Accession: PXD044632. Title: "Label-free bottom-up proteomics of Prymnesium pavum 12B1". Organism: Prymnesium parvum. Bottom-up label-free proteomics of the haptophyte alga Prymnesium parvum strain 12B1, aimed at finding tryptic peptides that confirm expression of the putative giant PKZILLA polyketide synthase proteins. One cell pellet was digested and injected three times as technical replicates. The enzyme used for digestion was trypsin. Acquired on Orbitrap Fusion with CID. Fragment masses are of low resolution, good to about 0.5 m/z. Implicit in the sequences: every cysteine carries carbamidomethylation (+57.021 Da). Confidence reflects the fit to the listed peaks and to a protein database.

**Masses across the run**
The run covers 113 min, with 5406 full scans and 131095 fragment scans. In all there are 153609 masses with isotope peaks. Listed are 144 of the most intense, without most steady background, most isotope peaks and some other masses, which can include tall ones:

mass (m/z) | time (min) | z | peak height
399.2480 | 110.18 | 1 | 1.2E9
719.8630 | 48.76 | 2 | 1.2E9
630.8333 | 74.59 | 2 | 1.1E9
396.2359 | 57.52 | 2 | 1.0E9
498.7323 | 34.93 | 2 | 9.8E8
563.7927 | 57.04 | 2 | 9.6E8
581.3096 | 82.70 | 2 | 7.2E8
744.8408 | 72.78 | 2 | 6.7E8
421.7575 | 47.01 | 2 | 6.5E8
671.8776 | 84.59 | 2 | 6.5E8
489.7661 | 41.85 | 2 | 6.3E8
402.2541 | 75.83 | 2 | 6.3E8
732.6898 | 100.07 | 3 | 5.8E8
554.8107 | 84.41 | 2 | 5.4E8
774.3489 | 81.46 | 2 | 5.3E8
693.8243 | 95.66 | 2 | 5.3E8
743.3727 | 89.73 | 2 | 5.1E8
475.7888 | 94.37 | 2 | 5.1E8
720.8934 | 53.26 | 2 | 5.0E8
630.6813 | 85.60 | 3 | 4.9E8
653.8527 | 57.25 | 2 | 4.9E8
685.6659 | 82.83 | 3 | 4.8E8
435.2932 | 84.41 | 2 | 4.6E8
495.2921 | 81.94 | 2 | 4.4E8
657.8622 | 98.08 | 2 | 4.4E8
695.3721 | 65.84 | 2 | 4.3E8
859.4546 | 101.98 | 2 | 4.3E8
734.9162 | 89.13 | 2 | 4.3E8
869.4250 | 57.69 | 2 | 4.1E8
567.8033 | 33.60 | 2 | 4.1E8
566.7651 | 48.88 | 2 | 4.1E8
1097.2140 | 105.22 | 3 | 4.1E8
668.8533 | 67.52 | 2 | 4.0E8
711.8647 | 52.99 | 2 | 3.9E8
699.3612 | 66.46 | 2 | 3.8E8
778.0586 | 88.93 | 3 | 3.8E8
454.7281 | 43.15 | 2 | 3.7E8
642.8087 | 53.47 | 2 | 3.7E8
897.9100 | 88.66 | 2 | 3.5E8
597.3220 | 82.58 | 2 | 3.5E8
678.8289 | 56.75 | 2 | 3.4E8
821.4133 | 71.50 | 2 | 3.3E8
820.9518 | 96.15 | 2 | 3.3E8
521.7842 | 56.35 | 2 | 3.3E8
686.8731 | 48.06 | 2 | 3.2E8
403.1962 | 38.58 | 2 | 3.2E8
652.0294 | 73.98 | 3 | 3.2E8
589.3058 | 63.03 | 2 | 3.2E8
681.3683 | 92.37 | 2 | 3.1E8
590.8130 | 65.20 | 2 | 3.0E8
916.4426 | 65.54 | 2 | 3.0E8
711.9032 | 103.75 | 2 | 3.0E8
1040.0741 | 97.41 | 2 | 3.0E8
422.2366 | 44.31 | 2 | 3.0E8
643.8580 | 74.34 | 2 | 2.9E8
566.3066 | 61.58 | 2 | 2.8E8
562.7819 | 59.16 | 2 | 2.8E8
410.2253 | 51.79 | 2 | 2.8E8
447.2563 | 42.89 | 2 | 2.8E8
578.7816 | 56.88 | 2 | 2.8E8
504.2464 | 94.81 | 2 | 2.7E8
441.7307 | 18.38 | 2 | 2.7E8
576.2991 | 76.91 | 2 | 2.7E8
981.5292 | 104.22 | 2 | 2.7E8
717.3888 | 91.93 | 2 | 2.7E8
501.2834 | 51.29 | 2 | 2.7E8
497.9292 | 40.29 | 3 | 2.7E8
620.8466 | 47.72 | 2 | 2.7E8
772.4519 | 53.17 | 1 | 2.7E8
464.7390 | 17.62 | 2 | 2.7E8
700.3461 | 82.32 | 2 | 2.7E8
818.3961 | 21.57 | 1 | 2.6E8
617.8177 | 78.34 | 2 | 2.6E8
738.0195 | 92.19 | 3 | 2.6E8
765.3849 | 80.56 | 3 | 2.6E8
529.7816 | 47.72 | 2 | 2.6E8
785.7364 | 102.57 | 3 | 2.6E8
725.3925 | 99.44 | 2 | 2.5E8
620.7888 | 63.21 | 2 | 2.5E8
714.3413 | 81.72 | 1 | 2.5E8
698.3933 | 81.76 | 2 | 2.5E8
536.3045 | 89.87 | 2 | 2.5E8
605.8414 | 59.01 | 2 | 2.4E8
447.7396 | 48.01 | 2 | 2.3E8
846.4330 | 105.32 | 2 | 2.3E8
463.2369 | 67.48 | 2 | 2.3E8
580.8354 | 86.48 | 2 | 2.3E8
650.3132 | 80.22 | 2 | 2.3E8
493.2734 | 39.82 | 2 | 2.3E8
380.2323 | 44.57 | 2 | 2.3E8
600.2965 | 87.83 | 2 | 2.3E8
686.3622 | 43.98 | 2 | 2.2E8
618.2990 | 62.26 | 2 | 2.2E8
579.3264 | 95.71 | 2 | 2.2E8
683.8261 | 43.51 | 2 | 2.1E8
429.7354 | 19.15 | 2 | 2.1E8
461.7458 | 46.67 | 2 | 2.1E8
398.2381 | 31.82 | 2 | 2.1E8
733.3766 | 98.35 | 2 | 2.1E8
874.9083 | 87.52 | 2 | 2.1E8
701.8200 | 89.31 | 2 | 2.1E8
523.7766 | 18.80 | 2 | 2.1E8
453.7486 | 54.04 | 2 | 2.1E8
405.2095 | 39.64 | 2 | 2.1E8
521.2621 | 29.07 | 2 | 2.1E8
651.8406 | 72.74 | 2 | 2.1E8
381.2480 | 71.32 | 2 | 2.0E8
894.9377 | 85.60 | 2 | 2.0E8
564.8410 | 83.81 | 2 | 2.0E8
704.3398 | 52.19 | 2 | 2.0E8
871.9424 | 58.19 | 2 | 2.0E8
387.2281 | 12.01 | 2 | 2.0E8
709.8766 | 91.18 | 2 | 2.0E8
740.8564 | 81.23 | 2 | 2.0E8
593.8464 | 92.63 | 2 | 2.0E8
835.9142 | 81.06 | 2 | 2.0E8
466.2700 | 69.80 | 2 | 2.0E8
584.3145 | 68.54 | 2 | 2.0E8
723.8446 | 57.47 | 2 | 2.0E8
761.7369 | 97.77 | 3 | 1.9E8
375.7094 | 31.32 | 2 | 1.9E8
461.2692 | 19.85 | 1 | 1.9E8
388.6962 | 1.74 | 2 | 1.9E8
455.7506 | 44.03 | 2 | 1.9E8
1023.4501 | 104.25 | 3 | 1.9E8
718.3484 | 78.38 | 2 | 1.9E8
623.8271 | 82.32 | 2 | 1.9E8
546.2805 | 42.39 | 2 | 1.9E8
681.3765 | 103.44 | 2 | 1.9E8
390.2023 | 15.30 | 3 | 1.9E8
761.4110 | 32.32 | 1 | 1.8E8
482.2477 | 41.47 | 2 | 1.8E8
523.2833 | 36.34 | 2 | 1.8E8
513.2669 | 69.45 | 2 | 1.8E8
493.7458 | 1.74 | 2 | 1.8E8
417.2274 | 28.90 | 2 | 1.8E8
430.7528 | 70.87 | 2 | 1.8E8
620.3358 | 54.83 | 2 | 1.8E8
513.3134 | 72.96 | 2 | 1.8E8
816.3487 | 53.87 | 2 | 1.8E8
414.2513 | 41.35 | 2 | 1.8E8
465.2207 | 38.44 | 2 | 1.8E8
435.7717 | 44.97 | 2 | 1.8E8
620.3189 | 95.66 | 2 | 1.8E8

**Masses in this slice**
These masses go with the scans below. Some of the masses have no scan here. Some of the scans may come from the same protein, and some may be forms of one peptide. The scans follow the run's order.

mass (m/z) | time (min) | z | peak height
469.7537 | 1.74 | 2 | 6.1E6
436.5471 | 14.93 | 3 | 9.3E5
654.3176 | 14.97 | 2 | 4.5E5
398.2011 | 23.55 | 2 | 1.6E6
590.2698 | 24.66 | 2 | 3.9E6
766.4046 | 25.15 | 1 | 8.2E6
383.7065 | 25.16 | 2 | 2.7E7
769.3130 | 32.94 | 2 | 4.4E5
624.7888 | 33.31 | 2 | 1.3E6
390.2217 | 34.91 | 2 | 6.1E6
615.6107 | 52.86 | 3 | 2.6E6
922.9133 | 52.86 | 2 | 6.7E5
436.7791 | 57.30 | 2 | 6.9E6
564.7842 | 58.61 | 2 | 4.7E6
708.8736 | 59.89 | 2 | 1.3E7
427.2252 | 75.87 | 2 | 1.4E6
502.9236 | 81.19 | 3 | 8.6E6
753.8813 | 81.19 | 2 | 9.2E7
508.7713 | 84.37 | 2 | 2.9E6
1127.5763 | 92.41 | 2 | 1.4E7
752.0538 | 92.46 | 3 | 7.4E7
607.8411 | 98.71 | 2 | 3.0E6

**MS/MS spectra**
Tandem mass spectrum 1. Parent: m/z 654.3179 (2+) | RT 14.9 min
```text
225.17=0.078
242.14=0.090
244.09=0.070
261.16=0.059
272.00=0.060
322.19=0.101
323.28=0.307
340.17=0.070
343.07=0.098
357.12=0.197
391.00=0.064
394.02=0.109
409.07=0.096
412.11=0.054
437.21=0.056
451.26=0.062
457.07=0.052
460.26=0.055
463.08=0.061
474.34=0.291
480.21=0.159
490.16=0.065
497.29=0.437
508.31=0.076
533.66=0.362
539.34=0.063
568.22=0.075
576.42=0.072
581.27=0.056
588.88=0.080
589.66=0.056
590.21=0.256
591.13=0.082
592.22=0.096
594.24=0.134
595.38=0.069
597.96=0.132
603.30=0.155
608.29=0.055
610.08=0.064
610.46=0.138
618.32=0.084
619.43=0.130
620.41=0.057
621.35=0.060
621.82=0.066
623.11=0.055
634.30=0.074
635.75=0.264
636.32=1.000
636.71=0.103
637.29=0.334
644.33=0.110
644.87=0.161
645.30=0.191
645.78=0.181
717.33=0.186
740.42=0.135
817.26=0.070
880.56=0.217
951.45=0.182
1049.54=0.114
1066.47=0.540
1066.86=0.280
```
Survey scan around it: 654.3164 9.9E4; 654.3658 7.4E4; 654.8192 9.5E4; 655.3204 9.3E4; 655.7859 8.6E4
What each peak is:
y4 474.34
y5 603.30
y6 717.33
y7 880.56
y8 951.45
y9 1066.47
y9^2 533.66
y10^2 597.96
b2 242.14
b3 357.12
y9-NH3 1049.54
b2-NH3 225.17
b3-NH3 340.17
b7-NH3 817.26
precursor-H2O^2 645.30
Rank 1: LQDAYNEGNRK
Probability correct: 99%
From: SSD domain-containing protein (AB1Y20_022003, A0AB34JIC5)

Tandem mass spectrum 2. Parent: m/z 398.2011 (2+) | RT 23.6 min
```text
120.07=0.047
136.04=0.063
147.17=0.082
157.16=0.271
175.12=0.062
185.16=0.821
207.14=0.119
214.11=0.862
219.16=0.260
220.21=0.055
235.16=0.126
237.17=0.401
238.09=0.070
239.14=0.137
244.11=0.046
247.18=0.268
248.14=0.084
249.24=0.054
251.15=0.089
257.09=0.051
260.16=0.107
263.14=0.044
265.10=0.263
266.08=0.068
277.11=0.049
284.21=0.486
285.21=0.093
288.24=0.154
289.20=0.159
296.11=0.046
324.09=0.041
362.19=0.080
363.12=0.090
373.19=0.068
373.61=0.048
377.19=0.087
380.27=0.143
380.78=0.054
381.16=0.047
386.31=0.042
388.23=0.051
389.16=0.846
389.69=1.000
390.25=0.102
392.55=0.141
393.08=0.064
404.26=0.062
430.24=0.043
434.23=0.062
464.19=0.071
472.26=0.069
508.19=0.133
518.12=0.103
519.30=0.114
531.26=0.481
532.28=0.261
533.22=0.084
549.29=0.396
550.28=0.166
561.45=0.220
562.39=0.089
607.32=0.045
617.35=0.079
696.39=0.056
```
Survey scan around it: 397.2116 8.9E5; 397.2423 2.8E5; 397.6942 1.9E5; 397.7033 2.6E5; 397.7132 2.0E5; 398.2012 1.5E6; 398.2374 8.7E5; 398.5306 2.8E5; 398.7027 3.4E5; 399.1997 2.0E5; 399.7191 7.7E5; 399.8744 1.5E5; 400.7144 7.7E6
What each peak is:
y1 175.12
y3 363.12
y4 434.23
y5 549.29
y6 696.39
b2 247.18
b3 362.19
y1-H2O 157.16
a2 219.16
precursor-H2O^2 389.69
immonium F 120.07
y5+i 550.28
Rank 1: VFDASTR
Probability correct: 70%
From: Vps72/YL1 C-terminal domain-containing protein (AB1Y20_010346, A0AB34K463), if the peptide is right

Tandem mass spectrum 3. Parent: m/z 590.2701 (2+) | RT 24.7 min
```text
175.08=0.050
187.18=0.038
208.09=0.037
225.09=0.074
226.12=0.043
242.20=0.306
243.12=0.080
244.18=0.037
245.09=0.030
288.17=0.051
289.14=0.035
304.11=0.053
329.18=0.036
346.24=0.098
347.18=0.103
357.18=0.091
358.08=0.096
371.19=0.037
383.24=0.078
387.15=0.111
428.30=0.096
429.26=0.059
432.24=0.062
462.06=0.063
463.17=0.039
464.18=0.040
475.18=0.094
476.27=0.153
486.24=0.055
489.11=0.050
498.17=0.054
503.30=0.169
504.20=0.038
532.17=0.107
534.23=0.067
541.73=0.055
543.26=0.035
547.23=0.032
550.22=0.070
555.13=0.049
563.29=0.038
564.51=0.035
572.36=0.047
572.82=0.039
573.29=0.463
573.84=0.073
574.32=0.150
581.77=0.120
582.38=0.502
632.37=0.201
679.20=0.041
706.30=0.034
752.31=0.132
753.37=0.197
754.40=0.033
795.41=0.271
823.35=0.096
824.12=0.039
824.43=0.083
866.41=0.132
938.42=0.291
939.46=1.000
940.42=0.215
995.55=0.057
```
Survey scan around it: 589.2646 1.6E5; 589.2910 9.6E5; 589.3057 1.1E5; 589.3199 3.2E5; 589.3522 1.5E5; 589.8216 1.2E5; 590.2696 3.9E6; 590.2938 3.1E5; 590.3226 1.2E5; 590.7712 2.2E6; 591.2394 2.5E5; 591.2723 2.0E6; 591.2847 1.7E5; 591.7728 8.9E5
Against scan 1, the neutral mass is about 128.10 Da lighter. The peaks in common include scan 1's b2 and b3. Shifted by that mass: scan 1's y4 to 346.24 (y3 here), y5 to 475.18 (y4 here), y7 to 752.31 (y6 here), y8 to 823.35 (y7 here), y9 to 938.42 (y8 here).
What each peak is:
y1 175.08
y2 289.14
y3 346.24
y4 475.18
y6 752.31
y7 823.35
y8 938.42
b2 242.20
b3 357.18
b4 428.30
b2-NH3 225.09
b5-H2O 573.29
a5 563.29
Rank 1: LQDAYNEGNR
Probability correct: 99%
From: SSD domain-containing protein (AB1Y20_022003, A0AB34JIC5)

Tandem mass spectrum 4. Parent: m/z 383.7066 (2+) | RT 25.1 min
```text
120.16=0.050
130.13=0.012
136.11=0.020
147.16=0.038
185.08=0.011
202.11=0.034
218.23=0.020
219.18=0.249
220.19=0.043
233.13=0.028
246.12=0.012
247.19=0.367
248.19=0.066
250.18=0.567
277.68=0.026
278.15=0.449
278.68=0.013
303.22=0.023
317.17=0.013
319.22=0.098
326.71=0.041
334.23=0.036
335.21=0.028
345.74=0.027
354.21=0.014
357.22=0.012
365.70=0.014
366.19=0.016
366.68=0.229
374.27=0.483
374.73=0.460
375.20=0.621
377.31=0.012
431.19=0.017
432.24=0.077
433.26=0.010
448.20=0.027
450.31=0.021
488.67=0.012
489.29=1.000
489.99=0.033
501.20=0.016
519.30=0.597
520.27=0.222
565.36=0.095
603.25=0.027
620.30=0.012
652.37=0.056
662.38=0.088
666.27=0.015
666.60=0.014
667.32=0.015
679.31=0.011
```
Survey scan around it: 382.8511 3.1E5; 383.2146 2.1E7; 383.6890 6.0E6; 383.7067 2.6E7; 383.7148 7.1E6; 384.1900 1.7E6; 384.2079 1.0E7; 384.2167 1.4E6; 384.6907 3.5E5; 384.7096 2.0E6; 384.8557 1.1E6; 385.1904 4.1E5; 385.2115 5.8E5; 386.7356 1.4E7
What each peak is:
y1 147.16
y2 218.23
y3 319.22
y4 432.24
y5 489.29
y6 652.37
y6^2 326.71
b2 278.15
b4 448.20
b6-NH3 603.25
a2 250.18
precursor-H2O^2 375.20
immonium Y 136.11
y4+i 433.26
Rank 1: NYGITAK
Probability correct: 98%
From: Uncharacterized protein (AB1Y20_020647, A0AB34JY14)

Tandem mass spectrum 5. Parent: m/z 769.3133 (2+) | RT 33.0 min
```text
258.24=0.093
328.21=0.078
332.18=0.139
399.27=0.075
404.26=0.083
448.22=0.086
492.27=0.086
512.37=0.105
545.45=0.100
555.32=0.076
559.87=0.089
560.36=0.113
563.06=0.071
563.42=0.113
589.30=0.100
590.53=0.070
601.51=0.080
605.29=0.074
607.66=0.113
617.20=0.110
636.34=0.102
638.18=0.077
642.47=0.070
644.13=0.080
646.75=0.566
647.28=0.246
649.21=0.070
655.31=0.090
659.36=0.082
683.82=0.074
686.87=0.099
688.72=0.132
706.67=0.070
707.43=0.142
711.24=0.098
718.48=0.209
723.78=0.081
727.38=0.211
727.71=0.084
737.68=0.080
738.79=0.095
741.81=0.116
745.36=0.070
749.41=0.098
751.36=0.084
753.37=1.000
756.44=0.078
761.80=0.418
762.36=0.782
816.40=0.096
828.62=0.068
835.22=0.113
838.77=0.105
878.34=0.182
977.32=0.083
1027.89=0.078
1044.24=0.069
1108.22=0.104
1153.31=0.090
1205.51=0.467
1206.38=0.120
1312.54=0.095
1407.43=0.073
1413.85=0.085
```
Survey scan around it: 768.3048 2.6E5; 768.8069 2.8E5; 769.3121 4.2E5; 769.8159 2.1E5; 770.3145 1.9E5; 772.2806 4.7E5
What each peak is: nothing assigned
Rank 1: not identified

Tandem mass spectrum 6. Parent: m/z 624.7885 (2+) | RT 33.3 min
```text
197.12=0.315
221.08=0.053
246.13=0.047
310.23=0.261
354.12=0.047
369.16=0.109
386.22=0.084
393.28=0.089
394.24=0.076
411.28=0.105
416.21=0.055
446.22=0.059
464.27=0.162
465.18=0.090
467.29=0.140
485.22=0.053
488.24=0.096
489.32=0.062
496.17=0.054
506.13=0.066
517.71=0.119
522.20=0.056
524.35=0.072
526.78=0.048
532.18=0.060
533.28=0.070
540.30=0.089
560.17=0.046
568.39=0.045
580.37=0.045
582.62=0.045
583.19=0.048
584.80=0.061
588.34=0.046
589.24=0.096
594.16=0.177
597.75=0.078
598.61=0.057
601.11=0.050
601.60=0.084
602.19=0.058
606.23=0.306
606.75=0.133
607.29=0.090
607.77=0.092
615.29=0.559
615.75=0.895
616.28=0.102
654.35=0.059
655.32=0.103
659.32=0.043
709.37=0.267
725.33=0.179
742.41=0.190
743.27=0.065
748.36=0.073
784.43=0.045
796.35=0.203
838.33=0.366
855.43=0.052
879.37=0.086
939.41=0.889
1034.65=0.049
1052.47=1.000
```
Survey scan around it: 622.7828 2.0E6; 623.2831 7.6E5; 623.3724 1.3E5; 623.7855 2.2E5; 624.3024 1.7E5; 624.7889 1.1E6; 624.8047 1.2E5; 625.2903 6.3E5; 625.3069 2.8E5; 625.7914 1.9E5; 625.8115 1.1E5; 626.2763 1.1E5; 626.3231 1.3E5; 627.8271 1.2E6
What each peak is:
y4 465.18
y5 594.16
y6 709.37
y7 838.33
y8 939.41
y9 1052.47
y9^2 526.78
b2 197.12
b3 310.23
b4 411.28
b5 540.30
b6 655.32
b7 784.43
b8 855.43
y9-H2O^2 517.71
b4-H2O 393.28
precursor-H2O^2 615.75
Rank 1: PVITEDEACSK
Probability correct: 99%
From: EF-hand domain-containing protein (AB1Y20_000132, A0AB34K3R6)

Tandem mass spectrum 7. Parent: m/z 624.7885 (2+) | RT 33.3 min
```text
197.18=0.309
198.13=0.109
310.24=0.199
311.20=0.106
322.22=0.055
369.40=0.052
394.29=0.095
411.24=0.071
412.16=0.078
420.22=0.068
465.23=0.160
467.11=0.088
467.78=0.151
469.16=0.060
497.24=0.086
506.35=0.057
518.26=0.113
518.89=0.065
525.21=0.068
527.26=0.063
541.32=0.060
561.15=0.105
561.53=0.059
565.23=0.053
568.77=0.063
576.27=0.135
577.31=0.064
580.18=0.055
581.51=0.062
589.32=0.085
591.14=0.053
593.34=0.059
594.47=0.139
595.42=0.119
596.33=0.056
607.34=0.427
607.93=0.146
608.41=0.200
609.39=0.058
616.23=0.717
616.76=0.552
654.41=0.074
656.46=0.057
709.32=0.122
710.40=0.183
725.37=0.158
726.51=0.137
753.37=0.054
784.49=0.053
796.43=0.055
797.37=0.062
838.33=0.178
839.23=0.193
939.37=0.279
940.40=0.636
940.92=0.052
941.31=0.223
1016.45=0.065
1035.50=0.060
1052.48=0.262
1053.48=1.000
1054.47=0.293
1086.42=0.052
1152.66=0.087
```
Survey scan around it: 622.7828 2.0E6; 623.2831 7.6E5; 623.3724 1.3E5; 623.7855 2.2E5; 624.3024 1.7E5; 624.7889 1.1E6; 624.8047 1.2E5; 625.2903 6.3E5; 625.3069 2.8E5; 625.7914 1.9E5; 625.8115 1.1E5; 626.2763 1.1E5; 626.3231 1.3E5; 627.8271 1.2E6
The same precursor as scan 6 and at about the same time. Shared peaks include that scan's b4, b7, y4, y5, y6, y7, y8 and y9.
What each peak is:
y3 394.29
y4 465.23
y5 594.47
y6 709.32
y7 838.33
y8 939.37
y9 1052.48
b2 197.18
b3 310.24
b4 411.24
b7 784.49
y9-NH3 1035.50
y5-H2O or y10^2 576.27
precursor-H2O^2 616.23
precursor-NH3^2 616.76
Rank 1: PVITEDEACSK
Probability correct: 99%
From: EF-hand domain-containing protein (AB1Y20_000132, A0AB34K3R6)

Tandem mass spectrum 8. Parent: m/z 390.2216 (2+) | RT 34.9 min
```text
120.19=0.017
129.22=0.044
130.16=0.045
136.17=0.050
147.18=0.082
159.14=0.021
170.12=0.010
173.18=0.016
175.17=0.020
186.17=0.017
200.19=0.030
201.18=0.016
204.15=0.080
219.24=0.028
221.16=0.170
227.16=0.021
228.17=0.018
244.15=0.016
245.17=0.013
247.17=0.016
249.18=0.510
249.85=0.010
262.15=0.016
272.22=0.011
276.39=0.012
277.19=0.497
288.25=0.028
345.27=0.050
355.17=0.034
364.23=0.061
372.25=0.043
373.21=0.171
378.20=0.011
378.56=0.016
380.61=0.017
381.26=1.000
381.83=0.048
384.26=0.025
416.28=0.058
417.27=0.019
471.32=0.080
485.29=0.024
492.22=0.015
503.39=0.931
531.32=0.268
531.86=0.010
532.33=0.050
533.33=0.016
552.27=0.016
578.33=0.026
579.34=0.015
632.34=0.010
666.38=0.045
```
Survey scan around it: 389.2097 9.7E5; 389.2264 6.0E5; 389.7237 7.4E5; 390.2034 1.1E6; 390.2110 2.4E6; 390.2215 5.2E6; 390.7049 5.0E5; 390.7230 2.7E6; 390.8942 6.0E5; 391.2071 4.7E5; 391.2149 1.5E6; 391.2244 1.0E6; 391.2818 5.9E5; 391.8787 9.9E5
What each peak is:
y2 288.25
y4 416.28
y5 503.39
y6 666.38
b2 277.19
b3 364.23
y5-H2O 485.29
a2 249.18
precursor-H2O^2 381.26
immonium Y 136.17
y4+i 417.27
Rank 1: LYSGALR
Probability correct: 90%
From: Inosine-5'-monophosphate dehydrogenase (AB1Y20_001131, A0AB34KB32)

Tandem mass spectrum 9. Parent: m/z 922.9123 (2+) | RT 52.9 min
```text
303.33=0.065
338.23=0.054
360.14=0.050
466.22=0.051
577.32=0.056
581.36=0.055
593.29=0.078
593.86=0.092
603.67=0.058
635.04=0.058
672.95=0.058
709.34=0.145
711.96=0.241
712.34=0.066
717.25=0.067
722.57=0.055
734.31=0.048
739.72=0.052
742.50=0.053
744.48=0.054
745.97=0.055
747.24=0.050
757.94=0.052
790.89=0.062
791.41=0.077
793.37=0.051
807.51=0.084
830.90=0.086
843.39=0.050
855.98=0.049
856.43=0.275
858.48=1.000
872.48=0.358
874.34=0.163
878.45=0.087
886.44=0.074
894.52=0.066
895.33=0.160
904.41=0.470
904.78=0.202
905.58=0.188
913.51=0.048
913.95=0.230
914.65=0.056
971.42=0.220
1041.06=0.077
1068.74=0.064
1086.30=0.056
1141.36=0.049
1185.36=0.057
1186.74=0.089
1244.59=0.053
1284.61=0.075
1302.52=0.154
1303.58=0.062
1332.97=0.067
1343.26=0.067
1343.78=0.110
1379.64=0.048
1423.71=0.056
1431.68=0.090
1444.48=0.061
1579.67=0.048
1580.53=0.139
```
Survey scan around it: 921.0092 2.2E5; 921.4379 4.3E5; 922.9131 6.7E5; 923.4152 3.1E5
What each peak is:
y2 303.33
y3 466.22
y5 709.34
y6 872.48
y7 971.42
y10 1302.52
y11 1431.68
y13^2 830.90
b8 874.34
b12 1379.64
y4-H2O 577.32
y10-H2O 1284.61
b8-H2O 856.43
precursor-H2O^2 913.95
y10+i 1303.58
Rank 1: LANDESEDVYNEYRK
Probability correct: 99%
From: SSD domain-containing protein (AB1Y20_022003, A0AB34JIC5)

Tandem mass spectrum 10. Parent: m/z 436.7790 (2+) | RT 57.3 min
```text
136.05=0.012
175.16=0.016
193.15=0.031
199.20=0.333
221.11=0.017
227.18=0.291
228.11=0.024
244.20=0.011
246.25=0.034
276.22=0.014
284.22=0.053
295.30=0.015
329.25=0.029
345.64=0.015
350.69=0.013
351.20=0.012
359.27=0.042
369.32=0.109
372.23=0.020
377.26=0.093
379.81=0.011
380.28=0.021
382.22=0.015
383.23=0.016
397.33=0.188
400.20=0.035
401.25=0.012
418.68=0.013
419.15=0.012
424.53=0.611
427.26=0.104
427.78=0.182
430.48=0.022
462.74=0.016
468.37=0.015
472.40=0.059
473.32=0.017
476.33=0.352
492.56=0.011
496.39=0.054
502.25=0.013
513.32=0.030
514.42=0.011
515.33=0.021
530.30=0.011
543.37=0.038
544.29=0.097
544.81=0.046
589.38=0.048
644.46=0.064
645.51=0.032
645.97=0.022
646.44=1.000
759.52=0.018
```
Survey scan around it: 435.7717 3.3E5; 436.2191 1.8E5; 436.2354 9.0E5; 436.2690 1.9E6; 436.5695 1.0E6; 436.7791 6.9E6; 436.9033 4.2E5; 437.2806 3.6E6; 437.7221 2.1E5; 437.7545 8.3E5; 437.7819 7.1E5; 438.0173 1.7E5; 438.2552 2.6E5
What each peak is:
y3 377.26
y4 476.33
y5 589.38
y6 646.44
b2 227.18
b3 284.22
b4 397.33
b5 496.39
y3-H2O 359.27
a2 199.20
a4 369.32
precursor-H2O^2 427.78
Rank 1: LIGIVTTR
Probability correct: 99%
From: Inosine-5'-monophosphate dehydrogenase (AB1Y20_001131, A0AB34KB32)

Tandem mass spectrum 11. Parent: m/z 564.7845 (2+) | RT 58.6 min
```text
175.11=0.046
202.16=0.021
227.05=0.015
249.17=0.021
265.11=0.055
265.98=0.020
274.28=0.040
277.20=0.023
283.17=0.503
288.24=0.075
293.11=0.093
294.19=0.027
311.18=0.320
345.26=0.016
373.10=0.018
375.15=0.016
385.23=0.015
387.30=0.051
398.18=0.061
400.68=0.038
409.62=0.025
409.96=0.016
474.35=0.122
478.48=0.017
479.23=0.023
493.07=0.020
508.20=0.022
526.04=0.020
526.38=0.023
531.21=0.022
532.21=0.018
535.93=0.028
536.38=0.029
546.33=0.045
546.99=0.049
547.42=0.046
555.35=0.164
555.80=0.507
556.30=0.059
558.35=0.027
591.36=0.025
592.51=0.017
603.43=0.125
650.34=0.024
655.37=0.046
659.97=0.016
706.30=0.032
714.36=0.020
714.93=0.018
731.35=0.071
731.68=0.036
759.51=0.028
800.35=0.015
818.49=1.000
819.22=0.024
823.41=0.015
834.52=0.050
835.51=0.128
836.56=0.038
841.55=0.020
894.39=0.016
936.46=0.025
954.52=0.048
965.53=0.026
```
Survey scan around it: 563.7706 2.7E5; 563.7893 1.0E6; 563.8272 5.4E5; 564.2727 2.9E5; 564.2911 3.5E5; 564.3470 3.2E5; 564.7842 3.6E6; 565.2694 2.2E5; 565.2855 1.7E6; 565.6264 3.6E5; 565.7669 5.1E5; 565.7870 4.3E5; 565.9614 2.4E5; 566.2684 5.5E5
What each peak is:
y1 175.11
y2 288.24
y3 387.30
y4 474.35
y5 603.43
y6 731.35
y7 818.49
y8 965.53
b2 311.18
b3 398.18
b4 526.38
b5 655.37
b8 954.52
b2-H2O 293.11
b4-H2O 508.20
b7-H2O 823.41
b8-H2O 936.46
a2 283.17
precursor-H2O^2 555.80
Rank 1: YFSQESVIR
Probability correct: 99%
From: Inosine-5'-monophosphate dehydrogenase (AB1Y20_001131, A0AB34KB32)

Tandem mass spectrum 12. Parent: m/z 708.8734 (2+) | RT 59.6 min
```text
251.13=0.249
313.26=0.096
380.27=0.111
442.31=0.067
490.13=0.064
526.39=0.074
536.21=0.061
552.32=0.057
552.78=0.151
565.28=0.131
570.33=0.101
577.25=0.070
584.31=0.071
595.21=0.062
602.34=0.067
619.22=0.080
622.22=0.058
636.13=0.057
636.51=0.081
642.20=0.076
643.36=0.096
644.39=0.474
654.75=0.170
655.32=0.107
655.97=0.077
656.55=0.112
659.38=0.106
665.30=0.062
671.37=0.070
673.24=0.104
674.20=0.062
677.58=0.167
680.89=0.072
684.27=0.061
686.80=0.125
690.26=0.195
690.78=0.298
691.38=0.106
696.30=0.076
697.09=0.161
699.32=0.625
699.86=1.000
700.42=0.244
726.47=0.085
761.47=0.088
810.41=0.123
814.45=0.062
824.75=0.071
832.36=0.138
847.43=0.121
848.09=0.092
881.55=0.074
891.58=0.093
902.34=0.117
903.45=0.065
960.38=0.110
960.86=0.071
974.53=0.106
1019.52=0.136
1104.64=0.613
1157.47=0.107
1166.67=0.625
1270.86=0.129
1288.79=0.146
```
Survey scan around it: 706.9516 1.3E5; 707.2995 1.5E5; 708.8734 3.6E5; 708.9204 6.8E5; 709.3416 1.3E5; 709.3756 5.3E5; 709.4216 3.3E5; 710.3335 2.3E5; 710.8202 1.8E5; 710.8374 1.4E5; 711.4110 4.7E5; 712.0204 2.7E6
What each peak is:
y7 677.58
y9 891.58
y10 1019.52
y11 1166.67
b2 251.13
b4 526.39
b12 1270.86
y7-H2O 659.38
b3-H2O 380.27
precursor-H2O^2 699.86
Rank 1: HLFQTLTATAGEK
Probability correct: 90%
From: EF-hand domain-containing protein (AB1Y20_000132, A0AB34K3R6)

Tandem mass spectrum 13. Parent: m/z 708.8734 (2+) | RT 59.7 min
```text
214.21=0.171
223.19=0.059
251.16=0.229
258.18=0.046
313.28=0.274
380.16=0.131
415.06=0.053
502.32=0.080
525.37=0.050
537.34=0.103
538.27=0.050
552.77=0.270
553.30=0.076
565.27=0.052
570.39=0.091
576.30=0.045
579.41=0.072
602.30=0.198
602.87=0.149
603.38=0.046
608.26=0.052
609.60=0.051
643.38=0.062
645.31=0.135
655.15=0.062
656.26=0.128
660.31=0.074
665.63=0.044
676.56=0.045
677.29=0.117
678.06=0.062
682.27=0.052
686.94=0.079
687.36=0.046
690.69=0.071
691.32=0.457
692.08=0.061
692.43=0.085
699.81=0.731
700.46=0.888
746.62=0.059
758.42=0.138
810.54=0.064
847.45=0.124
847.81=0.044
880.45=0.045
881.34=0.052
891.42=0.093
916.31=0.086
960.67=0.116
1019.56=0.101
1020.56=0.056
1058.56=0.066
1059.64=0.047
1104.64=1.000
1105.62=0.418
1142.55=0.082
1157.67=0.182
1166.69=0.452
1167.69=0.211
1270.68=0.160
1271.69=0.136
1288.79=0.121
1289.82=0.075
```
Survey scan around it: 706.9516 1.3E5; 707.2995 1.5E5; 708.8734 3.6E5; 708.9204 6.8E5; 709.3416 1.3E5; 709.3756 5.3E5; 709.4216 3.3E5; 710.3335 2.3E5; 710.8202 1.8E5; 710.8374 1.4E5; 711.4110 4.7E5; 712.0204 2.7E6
Same precursor as scan 12 and at about the same time. Shared peaks include that scan's b2, b12, y7, y9, y10 and y11.
What each peak is:
y6 576.30
y7 677.29
y9 891.42
y10 1019.56
y11 1166.69
b2 251.16
b12 1270.68
y2-H2O 258.18
y7-NH3 660.31
b3-H2O 380.16
a2 223.19
precursor-H2O^2 699.81
y10+i 1020.56
y11+i 1167.69
b12+i 1271.69
Rank 1: HLFQTLTATAGEK
Probability correct: 99%
From: EF-hand domain-containing protein (AB1Y20_000132, A0AB34K3R6)

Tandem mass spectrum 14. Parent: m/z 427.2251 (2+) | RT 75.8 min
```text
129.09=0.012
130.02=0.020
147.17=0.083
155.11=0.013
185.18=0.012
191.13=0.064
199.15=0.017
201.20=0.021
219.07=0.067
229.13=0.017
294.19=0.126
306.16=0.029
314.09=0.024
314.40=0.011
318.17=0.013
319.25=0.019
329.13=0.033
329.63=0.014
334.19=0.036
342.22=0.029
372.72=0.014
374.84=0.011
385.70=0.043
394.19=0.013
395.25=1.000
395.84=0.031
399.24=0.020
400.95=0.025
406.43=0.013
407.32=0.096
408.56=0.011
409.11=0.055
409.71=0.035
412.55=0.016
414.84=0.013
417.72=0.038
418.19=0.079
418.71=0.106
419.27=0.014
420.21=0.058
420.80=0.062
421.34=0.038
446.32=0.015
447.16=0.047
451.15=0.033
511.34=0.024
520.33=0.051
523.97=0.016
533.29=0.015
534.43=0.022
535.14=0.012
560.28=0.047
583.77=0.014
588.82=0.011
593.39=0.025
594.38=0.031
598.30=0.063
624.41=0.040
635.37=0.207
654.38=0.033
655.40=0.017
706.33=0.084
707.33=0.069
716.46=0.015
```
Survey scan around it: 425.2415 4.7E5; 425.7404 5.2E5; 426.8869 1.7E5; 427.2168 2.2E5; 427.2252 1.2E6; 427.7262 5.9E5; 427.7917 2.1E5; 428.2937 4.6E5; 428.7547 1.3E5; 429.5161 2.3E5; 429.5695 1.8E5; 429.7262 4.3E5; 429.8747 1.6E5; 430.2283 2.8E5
What each peak is: nothing assigned
Rank 1: no reliable match

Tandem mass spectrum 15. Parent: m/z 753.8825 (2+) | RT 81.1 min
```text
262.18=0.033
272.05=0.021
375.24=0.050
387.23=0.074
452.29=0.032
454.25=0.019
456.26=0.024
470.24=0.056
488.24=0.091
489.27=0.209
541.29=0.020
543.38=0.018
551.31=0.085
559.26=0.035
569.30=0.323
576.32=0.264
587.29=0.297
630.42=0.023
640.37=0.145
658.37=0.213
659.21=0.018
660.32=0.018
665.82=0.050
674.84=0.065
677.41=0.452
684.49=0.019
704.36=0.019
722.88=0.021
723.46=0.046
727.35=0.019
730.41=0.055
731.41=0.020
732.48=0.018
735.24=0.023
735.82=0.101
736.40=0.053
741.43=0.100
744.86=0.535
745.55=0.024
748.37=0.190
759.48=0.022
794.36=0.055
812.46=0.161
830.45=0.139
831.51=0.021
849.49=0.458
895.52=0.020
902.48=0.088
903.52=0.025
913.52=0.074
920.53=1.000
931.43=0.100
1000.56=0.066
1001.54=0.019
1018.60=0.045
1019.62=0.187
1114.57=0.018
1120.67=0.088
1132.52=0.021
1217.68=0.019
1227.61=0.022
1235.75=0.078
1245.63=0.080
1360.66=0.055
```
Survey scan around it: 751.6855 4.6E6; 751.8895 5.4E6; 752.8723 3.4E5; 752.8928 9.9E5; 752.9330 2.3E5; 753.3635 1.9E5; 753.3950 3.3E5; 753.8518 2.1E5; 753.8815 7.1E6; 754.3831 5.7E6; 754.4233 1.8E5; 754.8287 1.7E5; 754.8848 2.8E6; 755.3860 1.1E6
What each peak is:
y2 262.18
y3 375.24
y4 489.27
y5 576.32
y6 677.41
y7 748.37
y8 849.49
y9 920.53
y10 1019.62
y11 1120.67
y12 1235.75
y13^2 674.84
b3 272.05
b4 387.23
b5 488.24
b6 587.29
b7 658.37
b8 759.48
b9 830.45
b10 931.43
b11 1018.60
b12 1132.52
b13 1245.63
b14 1360.66
y7-H2O 730.41
y9-H2O 902.48
y13-H2O^2 665.82
b5-H2O 470.24
b6-H2O 569.30
b7-H2O 640.37
b8-H2O 741.43
b9-H2O 812.46
b10-H2O 913.52
b11-H2O 1000.56
b12-H2O 1114.57
b13-H2O 1227.61
a7 630.42
precursor-H2O^2 744.86
b7+i 659.21
Rank 1: SALDTVATATSNLDK
Probability correct: 99%
From: Uncharacterized protein (AB1Y20_020647, A0AB34JY14)

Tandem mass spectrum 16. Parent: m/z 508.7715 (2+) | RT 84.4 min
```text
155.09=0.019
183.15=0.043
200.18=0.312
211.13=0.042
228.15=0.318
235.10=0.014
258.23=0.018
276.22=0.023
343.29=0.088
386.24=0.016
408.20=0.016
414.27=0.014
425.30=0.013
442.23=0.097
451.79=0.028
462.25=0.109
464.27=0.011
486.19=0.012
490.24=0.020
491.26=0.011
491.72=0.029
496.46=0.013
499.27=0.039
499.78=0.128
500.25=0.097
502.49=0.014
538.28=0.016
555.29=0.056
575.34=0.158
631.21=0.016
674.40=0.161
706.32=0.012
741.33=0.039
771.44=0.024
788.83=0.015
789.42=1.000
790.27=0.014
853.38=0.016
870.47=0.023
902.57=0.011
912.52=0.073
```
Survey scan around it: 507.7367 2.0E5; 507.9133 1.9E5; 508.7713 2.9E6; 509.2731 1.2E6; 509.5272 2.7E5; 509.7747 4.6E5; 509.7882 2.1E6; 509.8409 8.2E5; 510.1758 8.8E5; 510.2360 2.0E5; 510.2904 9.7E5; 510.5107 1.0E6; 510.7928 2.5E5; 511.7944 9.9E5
What each peak is:
y2 276.22
y3 462.25
y4 575.34
y5 674.40
y6 789.42
y7^2 451.79
b2 228.15
b3 343.29
b4 442.23
b5 555.29
b6 741.33
b7 870.47
y6-H2O 771.44
b2-NH3 211.13
a2 200.18
precursor-H2O^2 499.78
y6+i 790.27
Rank 1: NLDVLWEK
Probability correct: 99%
From: Inosine-5'-monophosphate dehydrogenase (AB1Y20_001131, A0AB34KB32)

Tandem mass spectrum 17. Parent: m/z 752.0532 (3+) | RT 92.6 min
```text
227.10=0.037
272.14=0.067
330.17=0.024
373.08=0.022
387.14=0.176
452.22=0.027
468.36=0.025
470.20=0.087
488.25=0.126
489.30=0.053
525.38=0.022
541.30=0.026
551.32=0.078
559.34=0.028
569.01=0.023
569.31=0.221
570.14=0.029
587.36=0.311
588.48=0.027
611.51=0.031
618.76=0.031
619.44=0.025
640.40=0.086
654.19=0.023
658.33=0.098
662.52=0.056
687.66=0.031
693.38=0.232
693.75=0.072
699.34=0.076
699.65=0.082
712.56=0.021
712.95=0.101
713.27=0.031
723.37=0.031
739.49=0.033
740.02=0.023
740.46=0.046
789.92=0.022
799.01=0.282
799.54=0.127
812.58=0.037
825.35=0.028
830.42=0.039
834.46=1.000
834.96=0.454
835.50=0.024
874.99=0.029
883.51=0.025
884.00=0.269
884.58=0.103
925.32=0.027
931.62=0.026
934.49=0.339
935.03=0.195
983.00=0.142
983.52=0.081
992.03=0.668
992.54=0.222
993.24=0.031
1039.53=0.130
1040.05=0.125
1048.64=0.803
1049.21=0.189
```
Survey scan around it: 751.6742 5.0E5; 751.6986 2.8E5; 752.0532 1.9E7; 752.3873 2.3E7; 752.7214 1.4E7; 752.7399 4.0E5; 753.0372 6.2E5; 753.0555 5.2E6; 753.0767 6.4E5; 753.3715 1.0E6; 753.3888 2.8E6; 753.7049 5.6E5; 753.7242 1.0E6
Relative to scan 15, the neutral mass is about 747.39 Da heavier. The peaks in common include that scan's b3, b4, b5, b6, b7, b9 and b10. Moved by the same mass, divided by the ion's charge: that scan's y13^2 to 1048.64 (y20^2 here).
What each peak is:
y11^2 618.76
y12^2 662.52
y13^2 712.95
y15^2 799.01
y16^2 834.46
y18^2 934.49
y19^2 992.03
y20^2 1048.64
y20^3 699.65
b3 272.14
b4 387.14
b5 488.25
b6 587.36
b7 658.33
b9 830.42
b10 931.62
b17^2 883.51
y19-H2O^2 983.00
y20-H2O^2 1039.53
b5-H2O 470.20
b6-H2O 569.31
b7-H2O 640.40
b6-H2O+i 570.14
b6+i 588.48
Rank 1: SALDTVATATSNLDKNYGITAK
Probability correct: 90%
From: Uncharacterized protein (AB1Y20_020647, A0AB34JY14)

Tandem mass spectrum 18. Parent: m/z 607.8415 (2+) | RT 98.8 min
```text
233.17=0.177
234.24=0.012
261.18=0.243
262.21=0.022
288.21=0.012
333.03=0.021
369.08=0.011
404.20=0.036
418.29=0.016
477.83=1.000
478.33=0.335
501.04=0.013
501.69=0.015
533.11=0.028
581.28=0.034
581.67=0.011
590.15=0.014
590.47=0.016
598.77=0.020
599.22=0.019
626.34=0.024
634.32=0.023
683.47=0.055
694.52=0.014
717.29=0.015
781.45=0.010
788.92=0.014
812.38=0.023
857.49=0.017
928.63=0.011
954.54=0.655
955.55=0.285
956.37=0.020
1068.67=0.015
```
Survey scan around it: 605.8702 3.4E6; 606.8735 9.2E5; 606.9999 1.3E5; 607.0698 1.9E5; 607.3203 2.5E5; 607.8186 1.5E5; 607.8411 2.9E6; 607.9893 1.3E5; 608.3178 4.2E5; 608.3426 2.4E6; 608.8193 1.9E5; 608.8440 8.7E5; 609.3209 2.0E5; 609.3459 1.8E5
What each peak is:
y4 418.29
y5 581.28
y8 954.54
y8^2 477.83
b2 261.18
b5 634.32
b8 955.55
a2 233.17
precursor-H2O^2 598.77
b8+i 956.37
Rank 1: FLPYLYTGLK
Probability correct: 99%
From: Inosine-5'-monophosphate dehydrogenase (AB1Y20_001131, A0AB34KB32)

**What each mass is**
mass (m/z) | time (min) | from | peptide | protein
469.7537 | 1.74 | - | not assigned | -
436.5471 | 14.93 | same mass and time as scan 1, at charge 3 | LQDAYNEGNRK | SSD domain-containing protein (A0AB34JIC5)
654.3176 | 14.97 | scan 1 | LQDAYNEGNRK | SSD domain-containing protein (A0AB34JIC5)
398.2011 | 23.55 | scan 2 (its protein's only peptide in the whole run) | VFDASTR (uncertain) | Vps72/YL1 C-terminal domain-containing protein (A0AB34K463), if the peptide is right (rests on one peptide)
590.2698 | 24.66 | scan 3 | LQDAYNEGNR | SSD domain-containing protein (A0AB34JIC5)
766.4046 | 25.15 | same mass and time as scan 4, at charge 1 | NYGITAK | Uncharacterized protein (A0AB34JY14)
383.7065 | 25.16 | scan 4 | NYGITAK | Uncharacterized protein (A0AB34JY14)
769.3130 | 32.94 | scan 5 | not assigned | -
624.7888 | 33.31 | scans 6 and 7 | PVITEDEACSK | EF-hand domain-containing protein (A0AB34K3R6)
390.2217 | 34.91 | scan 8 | LYSGALR | Inosine-5'-monophosphate dehydrogenase (A0AB34KB32)
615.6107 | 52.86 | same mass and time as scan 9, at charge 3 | LANDESEDVYNEYRK | SSD domain-containing protein (A0AB34JIC5)
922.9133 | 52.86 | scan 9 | LANDESEDVYNEYRK | SSD domain-containing protein (A0AB34JIC5)
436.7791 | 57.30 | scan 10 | LIGIVTTR | Inosine-5'-monophosphate dehydrogenase (A0AB34KB32)
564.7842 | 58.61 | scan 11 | YFSQESVIR | Inosine-5'-monophosphate dehydrogenase (A0AB34KB32)
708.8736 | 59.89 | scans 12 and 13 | HLFQTLTATAGEK | EF-hand domain-containing protein (A0AB34K3R6)
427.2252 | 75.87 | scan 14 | not assigned | -
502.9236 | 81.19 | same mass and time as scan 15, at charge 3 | SALDTVATATSNLDK | Uncharacterized protein (A0AB34JY14)
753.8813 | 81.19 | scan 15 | SALDTVATATSNLDK | Uncharacterized protein (A0AB34JY14)
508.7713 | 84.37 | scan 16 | NLDVLWEK | Inosine-5'-monophosphate dehydrogenase (A0AB34KB32)
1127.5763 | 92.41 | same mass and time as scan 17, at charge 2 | SALDTVATATSNLDKNYGITAK | Uncharacterized protein (A0AB34JY14)
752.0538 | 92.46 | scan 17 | SALDTVATATSNLDKNYGITAK | Uncharacterized protein (A0AB34JY14)
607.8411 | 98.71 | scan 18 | FLPYLYTGLK | Inosine-5'-monophosphate dehydrogenase (A0AB34KB32)

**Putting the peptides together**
- Scans 1, 3 and 9: 3 peptides of SSD domain-containing protein (AB1Y20_022003, A0AB34JIC5). These scans cover residues 91-105 and 403-413 of its 1142 residues.
- Scans 4, 15 and 17: 3 peptides of Uncharacterized protein (AB1Y20_020647, A0AB34JY14). These scans cover residues 121-142 of its 187 residues.
- Scans 6, 7, 12 and 13: 2 peptides of EF-hand domain-containing protein (AB1Y20_000132, A0AB34K3R6). These scans cover residues 115-138 of its 199 residues.
- Scans 8, 10, 11, 16 and 18: 5 peptides of Inosine-5'-monophosphate dehydrogenase (AB1Y20_001131, A0AB34KB32). These scans cover residues 173-180, 443-451, 469-478 and 488-502 of its 528 residues.